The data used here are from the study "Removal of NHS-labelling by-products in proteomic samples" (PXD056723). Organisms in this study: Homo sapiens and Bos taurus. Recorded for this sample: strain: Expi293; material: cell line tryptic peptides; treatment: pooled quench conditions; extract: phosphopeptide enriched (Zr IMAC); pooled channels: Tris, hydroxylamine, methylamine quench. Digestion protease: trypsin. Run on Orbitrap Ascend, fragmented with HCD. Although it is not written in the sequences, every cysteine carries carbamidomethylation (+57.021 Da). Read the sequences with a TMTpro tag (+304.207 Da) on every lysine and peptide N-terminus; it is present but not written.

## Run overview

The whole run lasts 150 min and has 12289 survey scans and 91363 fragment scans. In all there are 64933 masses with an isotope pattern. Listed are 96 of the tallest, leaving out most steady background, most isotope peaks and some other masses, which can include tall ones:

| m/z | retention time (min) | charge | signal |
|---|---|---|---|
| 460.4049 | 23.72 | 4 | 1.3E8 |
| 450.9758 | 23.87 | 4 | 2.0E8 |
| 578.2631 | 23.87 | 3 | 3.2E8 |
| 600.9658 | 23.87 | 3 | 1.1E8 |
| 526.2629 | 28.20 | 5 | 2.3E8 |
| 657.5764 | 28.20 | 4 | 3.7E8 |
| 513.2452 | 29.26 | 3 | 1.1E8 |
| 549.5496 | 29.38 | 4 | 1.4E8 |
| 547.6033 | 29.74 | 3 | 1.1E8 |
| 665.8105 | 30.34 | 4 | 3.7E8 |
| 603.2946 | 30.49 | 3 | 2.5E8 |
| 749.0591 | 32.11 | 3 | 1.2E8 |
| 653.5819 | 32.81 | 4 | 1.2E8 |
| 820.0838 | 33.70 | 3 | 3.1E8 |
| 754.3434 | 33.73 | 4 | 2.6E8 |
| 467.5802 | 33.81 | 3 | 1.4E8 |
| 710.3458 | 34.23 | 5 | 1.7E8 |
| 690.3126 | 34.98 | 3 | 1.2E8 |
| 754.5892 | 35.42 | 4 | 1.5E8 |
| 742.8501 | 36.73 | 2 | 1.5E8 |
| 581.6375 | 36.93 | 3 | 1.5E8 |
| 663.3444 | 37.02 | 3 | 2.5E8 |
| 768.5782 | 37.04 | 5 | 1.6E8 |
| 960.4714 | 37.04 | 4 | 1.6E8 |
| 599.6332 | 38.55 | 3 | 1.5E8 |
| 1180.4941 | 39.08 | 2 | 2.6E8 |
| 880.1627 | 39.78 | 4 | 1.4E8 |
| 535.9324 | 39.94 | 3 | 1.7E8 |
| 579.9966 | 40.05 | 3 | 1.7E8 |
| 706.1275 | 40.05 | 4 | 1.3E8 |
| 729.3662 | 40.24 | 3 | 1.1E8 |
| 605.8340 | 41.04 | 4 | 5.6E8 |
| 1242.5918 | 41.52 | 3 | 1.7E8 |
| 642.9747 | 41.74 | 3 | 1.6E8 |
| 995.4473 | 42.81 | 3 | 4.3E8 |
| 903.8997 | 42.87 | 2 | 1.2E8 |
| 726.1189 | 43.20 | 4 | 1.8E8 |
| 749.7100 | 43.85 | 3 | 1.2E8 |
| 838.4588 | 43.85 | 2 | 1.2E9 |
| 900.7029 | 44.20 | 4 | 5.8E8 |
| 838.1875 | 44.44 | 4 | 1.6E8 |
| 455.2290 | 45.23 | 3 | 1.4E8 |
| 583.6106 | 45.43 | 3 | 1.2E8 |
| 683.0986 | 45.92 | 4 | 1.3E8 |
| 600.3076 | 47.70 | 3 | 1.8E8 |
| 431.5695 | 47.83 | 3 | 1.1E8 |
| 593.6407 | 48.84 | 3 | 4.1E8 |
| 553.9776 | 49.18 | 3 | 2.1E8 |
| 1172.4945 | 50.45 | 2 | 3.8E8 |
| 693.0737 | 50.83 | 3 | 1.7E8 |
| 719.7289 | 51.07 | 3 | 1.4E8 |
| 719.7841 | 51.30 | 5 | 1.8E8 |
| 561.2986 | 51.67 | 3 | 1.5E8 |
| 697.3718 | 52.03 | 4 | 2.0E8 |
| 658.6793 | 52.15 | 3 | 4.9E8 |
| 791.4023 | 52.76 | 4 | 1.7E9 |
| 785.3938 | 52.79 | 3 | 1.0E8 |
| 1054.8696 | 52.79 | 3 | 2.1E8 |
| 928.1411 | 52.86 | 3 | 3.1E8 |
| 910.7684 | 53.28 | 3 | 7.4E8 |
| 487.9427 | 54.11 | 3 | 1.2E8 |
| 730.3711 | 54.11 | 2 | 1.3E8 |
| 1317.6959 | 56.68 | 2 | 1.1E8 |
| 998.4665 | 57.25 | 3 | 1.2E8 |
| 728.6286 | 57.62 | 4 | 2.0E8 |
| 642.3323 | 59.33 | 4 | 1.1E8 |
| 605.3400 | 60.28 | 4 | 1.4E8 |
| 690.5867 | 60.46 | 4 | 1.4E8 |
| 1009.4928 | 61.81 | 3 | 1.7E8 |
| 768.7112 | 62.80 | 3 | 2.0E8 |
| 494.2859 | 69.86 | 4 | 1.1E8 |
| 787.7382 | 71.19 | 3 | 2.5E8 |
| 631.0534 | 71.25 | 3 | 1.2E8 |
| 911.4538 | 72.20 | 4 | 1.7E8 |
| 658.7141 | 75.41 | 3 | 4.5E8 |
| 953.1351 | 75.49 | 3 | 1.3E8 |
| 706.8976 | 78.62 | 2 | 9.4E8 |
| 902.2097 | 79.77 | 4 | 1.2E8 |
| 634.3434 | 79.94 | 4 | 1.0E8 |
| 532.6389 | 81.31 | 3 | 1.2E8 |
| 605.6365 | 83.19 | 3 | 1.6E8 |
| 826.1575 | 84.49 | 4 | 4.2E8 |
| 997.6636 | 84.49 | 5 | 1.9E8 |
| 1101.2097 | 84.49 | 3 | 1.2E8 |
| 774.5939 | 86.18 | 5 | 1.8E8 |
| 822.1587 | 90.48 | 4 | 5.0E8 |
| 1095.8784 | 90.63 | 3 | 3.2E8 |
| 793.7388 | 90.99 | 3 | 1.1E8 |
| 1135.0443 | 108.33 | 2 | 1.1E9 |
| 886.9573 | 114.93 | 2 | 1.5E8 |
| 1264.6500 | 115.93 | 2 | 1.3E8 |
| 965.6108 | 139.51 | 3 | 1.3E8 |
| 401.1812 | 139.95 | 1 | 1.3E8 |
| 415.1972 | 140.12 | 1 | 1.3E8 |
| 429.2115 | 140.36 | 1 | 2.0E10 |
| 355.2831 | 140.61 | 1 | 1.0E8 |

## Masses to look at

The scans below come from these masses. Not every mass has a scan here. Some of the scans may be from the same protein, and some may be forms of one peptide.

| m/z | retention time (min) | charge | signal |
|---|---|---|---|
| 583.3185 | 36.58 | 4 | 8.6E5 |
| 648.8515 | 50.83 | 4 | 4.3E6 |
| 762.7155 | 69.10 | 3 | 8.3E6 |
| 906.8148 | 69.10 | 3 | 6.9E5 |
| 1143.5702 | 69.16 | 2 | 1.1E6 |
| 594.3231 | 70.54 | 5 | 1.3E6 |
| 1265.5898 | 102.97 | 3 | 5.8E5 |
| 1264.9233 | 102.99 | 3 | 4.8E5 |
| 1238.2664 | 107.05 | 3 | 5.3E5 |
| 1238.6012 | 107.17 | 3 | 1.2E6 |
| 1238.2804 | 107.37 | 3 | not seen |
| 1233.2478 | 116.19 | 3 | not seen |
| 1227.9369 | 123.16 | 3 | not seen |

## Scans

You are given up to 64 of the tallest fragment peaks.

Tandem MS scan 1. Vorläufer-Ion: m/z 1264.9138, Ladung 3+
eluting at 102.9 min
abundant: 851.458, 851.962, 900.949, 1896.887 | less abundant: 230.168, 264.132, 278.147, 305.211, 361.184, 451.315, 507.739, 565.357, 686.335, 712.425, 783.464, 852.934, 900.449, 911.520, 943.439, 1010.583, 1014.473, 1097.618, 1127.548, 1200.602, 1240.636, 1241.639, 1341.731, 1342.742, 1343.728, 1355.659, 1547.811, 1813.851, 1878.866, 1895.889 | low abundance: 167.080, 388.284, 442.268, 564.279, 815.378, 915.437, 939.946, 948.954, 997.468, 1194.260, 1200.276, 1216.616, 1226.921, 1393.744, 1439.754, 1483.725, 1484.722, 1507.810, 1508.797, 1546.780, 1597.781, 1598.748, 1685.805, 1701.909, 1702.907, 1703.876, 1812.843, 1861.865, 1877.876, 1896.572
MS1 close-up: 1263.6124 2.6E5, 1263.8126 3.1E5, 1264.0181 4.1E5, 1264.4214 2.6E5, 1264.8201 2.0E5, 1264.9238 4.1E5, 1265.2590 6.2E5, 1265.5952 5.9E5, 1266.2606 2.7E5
Assignment: HEDEQALLDQNSQT(+79.97)PPPS(+79.97)PFSVQAFNK - 65%; alternatively HEDEQALLDQNS(+79.97)QTPPPS(+79.97)PFSVQAFNK - 35%
The fragments leave the site open.
Source protein: E3 ubiquitin-protein ligase MYCBP2 (MYCBP2, O75592)
Matched peaks for the leading candidate:
  305.211 intact tag
  442.268 b1
  451.315 y1
  507.739 b6²⁺
  564.279 b7²⁺
  565.357 y2
  686.335 b3
  712.425 y3
  783.464 y4
  815.378 b4
  851.458 y13-H3PO4²⁺
  851.962 y13-H3PO4²⁺ M+1
  900.449 y13²⁺
  900.949 y13²⁺ M+1
  911.520 y5
  915.437 a5
  943.439 b5
  1010.583 y6
  1014.473 b6
  1097.618 y7
  1127.548 b7
  1240.636 b8
  1241.639 b8 M+1
  1341.731 y9
  1342.742 y9 M+1
  1355.659 b9
  1483.725 b10
  1484.722 b10 M+1
  1507.810 y11-H3PO4
  1597.781 b11
  1685.805 y12-NH3
  1701.909 y13-H3PO4
  1702.907 y13-H3PO4 M+1
  1812.843 b13
  1813.851 b13 M+1
  1895.889 b14-H3PO4

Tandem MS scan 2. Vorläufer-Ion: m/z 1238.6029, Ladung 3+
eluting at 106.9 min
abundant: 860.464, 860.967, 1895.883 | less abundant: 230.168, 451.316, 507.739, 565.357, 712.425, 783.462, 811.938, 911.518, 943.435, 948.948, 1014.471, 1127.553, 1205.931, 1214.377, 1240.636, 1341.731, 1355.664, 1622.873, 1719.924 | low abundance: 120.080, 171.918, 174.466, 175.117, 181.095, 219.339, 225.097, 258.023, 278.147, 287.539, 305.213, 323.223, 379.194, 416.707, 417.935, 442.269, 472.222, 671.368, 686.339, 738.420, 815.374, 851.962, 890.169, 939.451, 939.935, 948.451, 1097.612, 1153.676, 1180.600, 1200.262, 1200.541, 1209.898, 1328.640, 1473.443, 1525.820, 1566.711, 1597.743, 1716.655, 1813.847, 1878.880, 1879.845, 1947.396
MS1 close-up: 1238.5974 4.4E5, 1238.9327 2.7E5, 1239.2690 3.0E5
Assignment: HEDEQALLDQNS(+79.97)QTPPPSPFSVQAFNK via the M+1 peak - 60%; alternatively HEDEQALLDQNSQT(+79.97)PPPSPFSVQAFNK via the M+1 peak - 40%
The fragments leave the site open.
Source protein: E3 ubiquitin-protein ligase MYCBP2 (MYCBP2, O75592)
Matched peaks for the leading candidate:
  120.080 Imm-F
  305.213 intact tag
  379.194 PPPS internal
  442.269 b1
  451.316 y1
  472.222 b5²⁺
  507.739 b6²⁺
  565.357 y2
  671.368 y9²⁺
  686.339 b3
  712.425 y3
  783.462 y4
  811.938 y12²⁺
  815.374 b4
  860.464 y13²⁺
  860.967 y13²⁺ M+1
  911.518 y5
  943.435 b5
  948.451 b14-H3PO4²⁺
  948.948 b14-H3PO4²⁺ M+1
  1014.471 b6
  1097.612 y7
  1127.553 b7
  1240.636 b8
  1341.731 y9
  1355.664 b9
  1525.820 y11
  1622.873 y12
  1719.924 y13
  1895.883 b14-H3PO4

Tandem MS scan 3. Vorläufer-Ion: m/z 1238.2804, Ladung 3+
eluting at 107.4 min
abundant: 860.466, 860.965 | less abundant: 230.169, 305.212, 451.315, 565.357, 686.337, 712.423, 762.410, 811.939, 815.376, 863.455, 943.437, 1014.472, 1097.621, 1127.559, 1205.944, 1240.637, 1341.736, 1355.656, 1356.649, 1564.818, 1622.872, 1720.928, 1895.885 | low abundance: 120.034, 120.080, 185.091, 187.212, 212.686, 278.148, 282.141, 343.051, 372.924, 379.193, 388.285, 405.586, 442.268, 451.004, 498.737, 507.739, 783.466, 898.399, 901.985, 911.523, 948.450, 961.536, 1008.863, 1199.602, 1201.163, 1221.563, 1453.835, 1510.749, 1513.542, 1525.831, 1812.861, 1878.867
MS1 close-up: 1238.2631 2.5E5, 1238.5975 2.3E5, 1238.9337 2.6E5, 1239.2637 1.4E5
Assignment: HEDEQALLDQNSQT(+79.97)PPPSPFSVQAFNK - 65%; alternatively HEDEQALLDQNS(+79.97)QTPPPSPFSVQAFNK - 20%
The fragments leave the site open.
Source protein: E3 ubiquitin-protein ligase MYCBP2 (MYCBP2, O75592)
Matched peaks for the leading candidate:
  120.080 Imm-F
  185.091 PS internal
  282.141 PPS internal
  305.212 intact tag
  379.193 PPPS internal
  442.268 b1
  451.315 y1
  498.737 b6-H2O²⁺
  507.739 b6²⁺
  565.357 y2
  686.337 b3
  712.423 y3
  783.466 y4
  811.939 y12²⁺
  815.376 b4
  860.466 y13²⁺
  860.965 y13²⁺ M+1
  901.985 y14-H3PO4²⁺
  911.523 y5
  943.437 b5
  948.450 b14-H3PO4²⁺
  1014.472 b6
  1097.621 y7
  1127.559 b7
  1240.637 b8
  1341.736 y9
  1355.656 b9
  1356.649 b9 M+1
  1525.831 y11
  1622.872 y12
  1812.861 b13
  1895.885 b14-H3PO4

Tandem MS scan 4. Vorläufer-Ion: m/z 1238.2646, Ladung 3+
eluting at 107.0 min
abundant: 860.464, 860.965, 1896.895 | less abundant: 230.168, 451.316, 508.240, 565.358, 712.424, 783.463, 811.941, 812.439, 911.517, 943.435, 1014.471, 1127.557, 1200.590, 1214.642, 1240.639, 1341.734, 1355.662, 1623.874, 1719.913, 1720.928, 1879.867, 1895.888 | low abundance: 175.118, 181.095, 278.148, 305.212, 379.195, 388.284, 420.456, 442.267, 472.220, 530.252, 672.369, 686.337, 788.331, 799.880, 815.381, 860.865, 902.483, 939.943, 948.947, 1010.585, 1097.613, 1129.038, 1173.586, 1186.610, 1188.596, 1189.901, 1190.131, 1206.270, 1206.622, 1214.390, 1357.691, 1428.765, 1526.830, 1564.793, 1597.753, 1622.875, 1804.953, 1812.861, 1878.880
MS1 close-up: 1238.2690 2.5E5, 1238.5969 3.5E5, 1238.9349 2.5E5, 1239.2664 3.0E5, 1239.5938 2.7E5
Assignment: HEDEQALLDQNSQT(+79.97)PPPSPFSVQAFNK - 70%; alternatively HEDEQALLDQNS(+79.97)QTPPPSPFSVQAFNK - 25%
The fragments leave the site open.
Source protein: E3 ubiquitin-protein ligase MYCBP2 (MYCBP2, O75592)
Matched peaks for the leading candidate:
  305.212 intact tag
  379.195 PPPS internal
  442.267 b1
  451.316 y1
  472.220 b5²⁺
  565.358 y2
  686.337 b3
  712.424 y3
  783.463 y4
  811.941 y12²⁺
  812.439 y12²⁺ M+1
  815.381 b4
  860.464 y13²⁺
  860.965 y13²⁺ M+1
  911.517 y5
  943.435 b5
  1010.585 y6
  1014.471 b6
  1097.613 y7
  1127.557 b7
  1240.639 b8
  1341.734 y9
  1355.662 b9
  1428.765 y10
  1597.753 b11
  1622.875 y12
  1623.874 y12 M+1
  1719.913 y13
  1720.928 y13 M+1
  1812.861 b13
  1895.888 b14-H3PO4
  1896.895 b14-H3PO4 M+1

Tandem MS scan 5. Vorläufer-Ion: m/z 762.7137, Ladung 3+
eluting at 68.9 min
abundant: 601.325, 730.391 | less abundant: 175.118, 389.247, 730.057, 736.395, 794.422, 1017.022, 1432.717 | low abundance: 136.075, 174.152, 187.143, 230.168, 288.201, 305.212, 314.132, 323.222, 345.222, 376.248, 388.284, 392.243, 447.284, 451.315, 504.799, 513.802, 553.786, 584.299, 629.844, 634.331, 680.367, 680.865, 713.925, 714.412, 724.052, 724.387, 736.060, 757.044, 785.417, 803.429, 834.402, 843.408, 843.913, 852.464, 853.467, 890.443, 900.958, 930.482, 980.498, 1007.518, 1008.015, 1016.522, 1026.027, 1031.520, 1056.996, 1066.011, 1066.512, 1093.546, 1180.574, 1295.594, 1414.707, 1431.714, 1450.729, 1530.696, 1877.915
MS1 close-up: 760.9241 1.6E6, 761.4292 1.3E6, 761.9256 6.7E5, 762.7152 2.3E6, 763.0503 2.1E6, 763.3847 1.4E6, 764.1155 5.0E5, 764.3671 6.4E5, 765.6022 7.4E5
Assignment: SKS(+79.97)DSYTLDPDTLR - 90%; alternatively S(+79.97)KSDSYTLDPDTLR - 10%
The fragments leave the site open.
Source protein: E3 ubiquitin-protein ligase MYCBP2 (MYCBP2, O75592)
Matched peaks for the leading candidate:
  136.075 Imm-Y
  175.118 y1
  288.201 y2
  305.212 intact tag
  314.132 PDT internal
  389.247 y3
  392.243 b1
  447.284 b3-H3PO4²⁺
  504.799 b4-H3PO4²⁺
  553.786 b4²⁺
  584.299 y5-NH3
  601.325 y5
  629.844 b6-H3PO4²⁺
  680.367 b7-H3PO4²⁺
  680.865 b7-H3PO4²⁺ M+1
  730.057 p-H3PO4³⁺
  730.391 p-H3PO4³⁺ M+1
  757.044 p-NH3³⁺
  794.422 b9-H3PO4²⁺
  834.402 b9-H2O²⁺
  843.408 b9²⁺
  843.913 b9²⁺ M+1
  930.482 y8
  1007.518 b13-H3PO4²⁺
  1008.015 b13-H3PO4²⁺ M+1
  1093.546 y9
  1180.574 y10
  1295.594 y11

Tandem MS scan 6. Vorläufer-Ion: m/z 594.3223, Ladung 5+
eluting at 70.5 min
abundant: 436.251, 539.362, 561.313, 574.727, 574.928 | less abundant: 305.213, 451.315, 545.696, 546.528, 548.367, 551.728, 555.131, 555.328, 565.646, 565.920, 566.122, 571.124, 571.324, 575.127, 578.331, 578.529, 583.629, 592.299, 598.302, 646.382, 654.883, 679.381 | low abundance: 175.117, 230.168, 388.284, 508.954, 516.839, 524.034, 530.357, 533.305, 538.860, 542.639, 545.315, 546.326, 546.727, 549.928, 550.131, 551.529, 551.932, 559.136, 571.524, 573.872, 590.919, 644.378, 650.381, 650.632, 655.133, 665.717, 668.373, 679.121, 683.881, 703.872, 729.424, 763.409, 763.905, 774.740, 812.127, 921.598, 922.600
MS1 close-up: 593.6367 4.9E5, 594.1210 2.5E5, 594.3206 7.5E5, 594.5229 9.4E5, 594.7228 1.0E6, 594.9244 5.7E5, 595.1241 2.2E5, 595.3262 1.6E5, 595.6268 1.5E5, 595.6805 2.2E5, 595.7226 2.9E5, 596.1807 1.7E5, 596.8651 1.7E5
Assignment: MPLT(+79.97)EPLRGRSTS(+79.97)PKPK - 40%; alternatively MPLTEPLRGRS(+79.97)TS(+79.97)PKPK - 40%; alternatively MPLTEPLRGRST(+79.97)S(+79.97)PKPK - 15%
The fragments leave the site open.
Source protein: E3 ubiquitin-protein ligase MYCBP2 (MYCBP2, O75592)
Matched peaks for the leading candidate:
  305.213 intact tag
  436.251 b1
  451.315 y1
  530.357 y2-H2O
  533.305 b2
  539.362 y4²⁺
  548.367 y2
  573.872 y5-H3PO4²⁺
  574.727 p-H3PO4⁵⁺
  574.928 p-H3PO4⁵⁺ M+1
  575.127 p-H3PO4⁵⁺ M+2
  590.919 p-NH3⁵⁺
  646.382 b3
  729.424 b4-H3PO4
  774.740 y14³⁺

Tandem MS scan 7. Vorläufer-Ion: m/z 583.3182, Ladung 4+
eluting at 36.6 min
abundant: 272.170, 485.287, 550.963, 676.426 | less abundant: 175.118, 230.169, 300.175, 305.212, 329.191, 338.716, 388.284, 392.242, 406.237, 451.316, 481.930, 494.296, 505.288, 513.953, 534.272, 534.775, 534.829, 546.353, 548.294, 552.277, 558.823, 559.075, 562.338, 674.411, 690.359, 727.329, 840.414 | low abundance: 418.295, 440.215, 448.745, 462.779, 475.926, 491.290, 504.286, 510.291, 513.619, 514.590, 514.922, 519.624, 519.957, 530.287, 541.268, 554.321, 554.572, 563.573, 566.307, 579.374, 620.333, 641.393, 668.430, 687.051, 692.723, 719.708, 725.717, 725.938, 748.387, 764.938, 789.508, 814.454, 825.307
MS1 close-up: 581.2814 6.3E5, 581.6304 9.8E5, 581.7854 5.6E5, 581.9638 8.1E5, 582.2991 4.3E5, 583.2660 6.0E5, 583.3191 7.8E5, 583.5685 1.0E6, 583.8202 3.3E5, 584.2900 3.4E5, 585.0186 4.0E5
Assignment: SSS(+79.97)PHDKNLPQK - 75%; alternatively SS(+79.97)SPHDKNLPQK - 20%
The fragments leave the site open.
Source protein: E3 ubiquitin-protein ligase MYCBP2 (MYCBP2, O75592)
Matched peaks for the leading candidate:
  305.212 intact tag
  338.716 y3²⁺
  392.242 b1
  451.316 y1
  514.590 b8³⁺
  514.922 b8³⁺ M+1
  548.294 b3-H3PO4
  552.277 b9³⁺
  558.823 p-H3PO4⁴⁺
  559.075 p-H3PO4⁴⁺ M+1
  562.338 y9³⁺
  579.374 y2
  668.430 y6²⁺
  676.426 y3
  725.938 y7²⁺
  789.508 y4

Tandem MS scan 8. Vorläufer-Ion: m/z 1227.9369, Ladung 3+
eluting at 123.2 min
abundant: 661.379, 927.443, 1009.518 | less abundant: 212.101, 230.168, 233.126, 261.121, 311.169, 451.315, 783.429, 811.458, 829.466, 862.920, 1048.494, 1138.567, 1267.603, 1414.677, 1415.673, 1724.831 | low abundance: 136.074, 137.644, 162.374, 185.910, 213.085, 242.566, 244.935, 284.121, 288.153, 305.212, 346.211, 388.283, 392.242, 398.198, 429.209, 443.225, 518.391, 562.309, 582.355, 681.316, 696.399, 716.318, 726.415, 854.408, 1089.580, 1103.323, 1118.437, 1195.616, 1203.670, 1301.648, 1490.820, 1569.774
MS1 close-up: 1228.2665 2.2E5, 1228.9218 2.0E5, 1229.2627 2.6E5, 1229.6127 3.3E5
Assignment: STS(+79.97)VPAPYISVTPDASPNVFEEPESNMK - 70%; alternatively ST(+79.97)SVPAPYISVTPDASPNVFEEPESNMK - 15%
The fragments leave the site open.
Source protein: E3 ubiquitin-protein ligase MYCBP2 (MYCBP2, O75592)
Matched peaks for the leading candidate:
  136.074 Imm-Y
  212.101 PN internal
  213.085 PD internal
  233.126 PY-CO internal
  261.121 PY internal
  284.121 PDA internal
  288.153 SVT internal
  305.212 intact tag
  311.169 PNV internal
  392.242 b1
  398.198 SPNV internal
  429.209 PAPY internal
  451.315 y1
  562.309 b3-H3PO4
  582.355 y2
  661.379 b4-H3PO4
  696.399 y3
  716.318 PNVFEE internal
  783.429 y4
  829.466 b6-H3PO4
  854.408 y12-NH3²⁺
  862.920 y12²⁺
  927.443 b6
  1009.518 y6
  1089.580 b8-H3PO4
  1138.567 y7
  1267.603 y8
  1414.677 y9
  1415.673 y9 M+1
  1569.774 b12-H2O
  1724.831 y12

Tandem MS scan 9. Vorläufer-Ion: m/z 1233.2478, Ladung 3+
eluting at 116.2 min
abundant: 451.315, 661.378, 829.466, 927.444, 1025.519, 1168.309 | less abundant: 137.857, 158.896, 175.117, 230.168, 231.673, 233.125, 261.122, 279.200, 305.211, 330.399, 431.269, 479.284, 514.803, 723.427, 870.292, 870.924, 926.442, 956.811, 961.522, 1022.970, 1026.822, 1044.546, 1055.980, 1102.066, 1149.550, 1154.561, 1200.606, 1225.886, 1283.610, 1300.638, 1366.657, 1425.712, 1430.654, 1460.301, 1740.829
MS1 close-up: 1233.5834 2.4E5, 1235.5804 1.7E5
Assignment: STS(+79.97)VPAPYISVTPDASPNVFEEPESNM(+15.99)K - 65%; alternatively ST(+79.97)SVPAPYISVTPDASPNVFEEPESNM(+15.99)K - 15%; alternatively S(+79.97)TSVPAPYISVTPDASPNVFEEPESNM(+15.99)K - 15%
The fragments leave the site open.
Source protein: E3 ubiquitin-protein ligase MYCBP2 (MYCBP2, O75592)
Matched peaks for the leading candidate:
  233.125 PY-CO internal
  261.122 PY internal
  305.211 intact tag
  451.315 y1
  661.378 b4-H3PO4
  829.466 b6-H3PO4
  870.924 y12²⁺
  927.444 b6
  961.522 y6-CH4SO
  1025.519 y6
  1055.980 y16²⁺
  1154.561 y7
  1200.606 p-H3PO4³⁺
  1283.610 y8
  1300.638 b9
  1430.654 y9
  1740.829 y12

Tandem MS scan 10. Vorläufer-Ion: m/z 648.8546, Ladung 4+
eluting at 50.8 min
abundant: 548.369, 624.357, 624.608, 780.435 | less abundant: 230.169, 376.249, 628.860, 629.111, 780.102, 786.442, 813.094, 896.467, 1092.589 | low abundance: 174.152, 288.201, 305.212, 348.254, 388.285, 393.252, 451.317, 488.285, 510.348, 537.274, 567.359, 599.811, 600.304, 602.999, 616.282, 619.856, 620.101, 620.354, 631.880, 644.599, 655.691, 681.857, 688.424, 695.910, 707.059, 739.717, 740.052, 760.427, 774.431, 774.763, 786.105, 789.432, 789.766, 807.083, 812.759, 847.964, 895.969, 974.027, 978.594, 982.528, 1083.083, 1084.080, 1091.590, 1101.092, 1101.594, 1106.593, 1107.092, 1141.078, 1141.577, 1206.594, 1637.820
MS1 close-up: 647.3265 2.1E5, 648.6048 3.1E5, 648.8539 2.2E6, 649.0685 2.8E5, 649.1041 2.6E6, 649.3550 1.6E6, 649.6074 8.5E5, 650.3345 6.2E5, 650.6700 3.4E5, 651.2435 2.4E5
Assignment: APLKDEQEMRAS(+79.97)PK - 99%
Source protein: E3 ubiquitin-protein ligase MYCBP2 (MYCBP2, O75592)
Matched peaks:
  305.212 intact tag
  348.254 a1
  376.249 b1
  451.317 y1
  488.285 y6-H3PO4²⁺
  537.274 y6²⁺
  548.369 y2
  567.359 b5²⁺
  602.999 b10³⁺
  624.357 p-H3PO4⁴⁺
  624.608 p-H3PO4⁴⁺ M+1
  631.880 b6²⁺
  644.599 p-NH3⁴⁺
  688.424 y4-H3PO4
  695.910 b7²⁺
  739.717 y13³⁺
  740.052 y13³⁺ M+1
  760.427 b8²⁺
  974.027 b12-H3PO4²⁺

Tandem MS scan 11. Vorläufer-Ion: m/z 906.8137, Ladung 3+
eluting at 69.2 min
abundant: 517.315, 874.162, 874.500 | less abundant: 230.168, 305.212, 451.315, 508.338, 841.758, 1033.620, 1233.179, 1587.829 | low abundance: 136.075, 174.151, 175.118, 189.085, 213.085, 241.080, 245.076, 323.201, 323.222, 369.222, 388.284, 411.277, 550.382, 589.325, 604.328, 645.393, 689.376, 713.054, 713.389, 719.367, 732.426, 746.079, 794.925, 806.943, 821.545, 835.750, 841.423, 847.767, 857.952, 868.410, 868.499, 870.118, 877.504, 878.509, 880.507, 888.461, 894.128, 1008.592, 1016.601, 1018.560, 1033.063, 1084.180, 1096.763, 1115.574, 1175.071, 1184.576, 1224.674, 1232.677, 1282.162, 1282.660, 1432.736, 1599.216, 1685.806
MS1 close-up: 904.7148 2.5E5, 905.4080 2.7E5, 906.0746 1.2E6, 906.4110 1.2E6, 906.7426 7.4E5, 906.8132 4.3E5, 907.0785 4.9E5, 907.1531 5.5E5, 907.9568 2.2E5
Assignment: SKS(+79.97)DSYTLDPDTLRK - 55%; alternatively S(+79.97)KSDSYTLDPDTLRK - 30%
The fragments leave the site open.
Source protein: E3 ubiquitin-protein ligase MYCBP2 (MYCBP2, O75592)
Matched peaks for the leading candidate:
  136.075 Imm-Y
  305.212 intact tag
  411.277 y4²⁺
  451.315 y1
  517.315 y6²⁺
  806.943 y11²⁺
  821.545 y4
  874.162 p-H3PO4³⁺
  874.500 p-H3PO4³⁺ M+1
  1008.592 b4-H3PO4
  1016.601 y6-NH3
  1033.620 y6
  1587.829 b9-H3PO4
  1685.806 b9

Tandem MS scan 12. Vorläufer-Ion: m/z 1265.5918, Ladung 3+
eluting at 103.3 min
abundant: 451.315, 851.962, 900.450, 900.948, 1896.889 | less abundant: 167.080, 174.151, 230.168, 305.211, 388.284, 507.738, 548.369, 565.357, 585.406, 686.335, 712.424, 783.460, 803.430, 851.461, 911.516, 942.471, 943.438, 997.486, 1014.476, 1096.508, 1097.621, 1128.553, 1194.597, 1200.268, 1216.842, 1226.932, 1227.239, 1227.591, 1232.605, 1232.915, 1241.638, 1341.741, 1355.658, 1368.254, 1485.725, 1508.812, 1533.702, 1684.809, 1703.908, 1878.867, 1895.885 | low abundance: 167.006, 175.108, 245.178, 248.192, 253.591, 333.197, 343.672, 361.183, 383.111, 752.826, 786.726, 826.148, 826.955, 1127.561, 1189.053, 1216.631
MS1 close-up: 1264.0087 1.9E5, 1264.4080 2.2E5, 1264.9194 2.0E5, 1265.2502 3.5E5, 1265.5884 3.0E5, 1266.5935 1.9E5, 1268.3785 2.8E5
Assignment: HEDEQALLDQNS(+79.97)QTPPPS(+79.97)PFSVQAFNK via the M+2 peak - 60%; alternatively HEDEQALLDQNSQT(+79.97)PPPS(+79.97)PFSVQAFNK via the M+2 peak - 35%
The fragments leave the site open.
Source protein: E3 ubiquitin-protein ligase MYCBP2 (MYCBP2, O75592)
Matched peaks for the leading candidate:
  305.211 intact tag
  343.672 b3²⁺
  451.315 y1
  507.738 b6²⁺
  565.357 y2
  686.335 b3
  712.424 y3
  783.460 y4
  851.461 y13-H3PO4²⁺
  851.962 y13-H3PO4²⁺ M+1
  900.450 y13²⁺
  900.948 y13²⁺ M+1
  911.516 y5
  942.471 y14-NH3²⁺
  943.438 b5
  1014.476 b6
  1097.621 y7
  1127.561 b7
  1341.741 y9
  1355.658 b9
  1684.809 y12-H2O
  1895.885 b14-H3PO4
  1896.889 b14-H3PO4 M+1

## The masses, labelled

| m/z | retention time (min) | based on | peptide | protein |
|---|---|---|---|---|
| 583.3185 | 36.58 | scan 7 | SSS(+79.97)PHDKNLPQK (site uncertain) | MYCBP2 |
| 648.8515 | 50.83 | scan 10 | APLKDEQEMRAS(+79.97)PK | MYCBP2 |
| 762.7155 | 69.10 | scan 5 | SKS(+79.97)DSYTLDPDTLR (site uncertain) | MYCBP2 |
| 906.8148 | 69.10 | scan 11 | SKS(+79.97)DSYTLDPDTLRK (site uncertain) | MYCBP2 |
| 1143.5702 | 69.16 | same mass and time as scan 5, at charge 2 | SKS(+79.97)DSYTLDPDTLR (site uncertain) | MYCBP2 |
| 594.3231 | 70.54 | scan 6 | MPLT(+79.97)EPLRGRSTS(+79.97)PKPK (site uncertain) | MYCBP2 |
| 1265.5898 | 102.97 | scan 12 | HEDEQALLDQNS(+79.97)QTPPPS(+79.97)PFSVQAFNK via the M+2 peak (site uncertain) | MYCBP2 |
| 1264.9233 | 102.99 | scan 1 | HEDEQALLDQNSQT(+79.97)PPPS(+79.97)PFSVQAFNK (site uncertain) | MYCBP2 |
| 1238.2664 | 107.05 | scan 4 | HEDEQALLDQNSQT(+79.97)PPPSPFSVQAFNK (site uncertain) | MYCBP2 |
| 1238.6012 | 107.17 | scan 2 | HEDEQALLDQNS(+79.97)QTPPPSPFSVQAFNK via the M+1 peak (site uncertain) | MYCBP2 |
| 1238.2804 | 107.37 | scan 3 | HEDEQALLDQNSQT(+79.97)PPPSPFSVQAFNK (site uncertain) | MYCBP2 |
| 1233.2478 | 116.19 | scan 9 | STS(+79.97)VPAPYISVTPDASPNVFEEPESNM(+15.99)K (site uncertain) | MYCBP2 |
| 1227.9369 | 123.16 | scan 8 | STS(+79.97)VPAPYISVTPDASPNVFEEPESNMK (site uncertain) | MYCBP2 |

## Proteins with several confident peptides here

- Scans 1, 2, 3, 4, 5, 6, 7, 8, 9, 10, 11 and 12: 7 peptides of E3 ubiquitin-protein ligase MYCBP2 (MYCBP2, O75592). These scans cover residues 2670-2696, 2842-2853, 2869-2883, 2886-2902, 2974-2987 and 3424-3451 of its 4678 residues.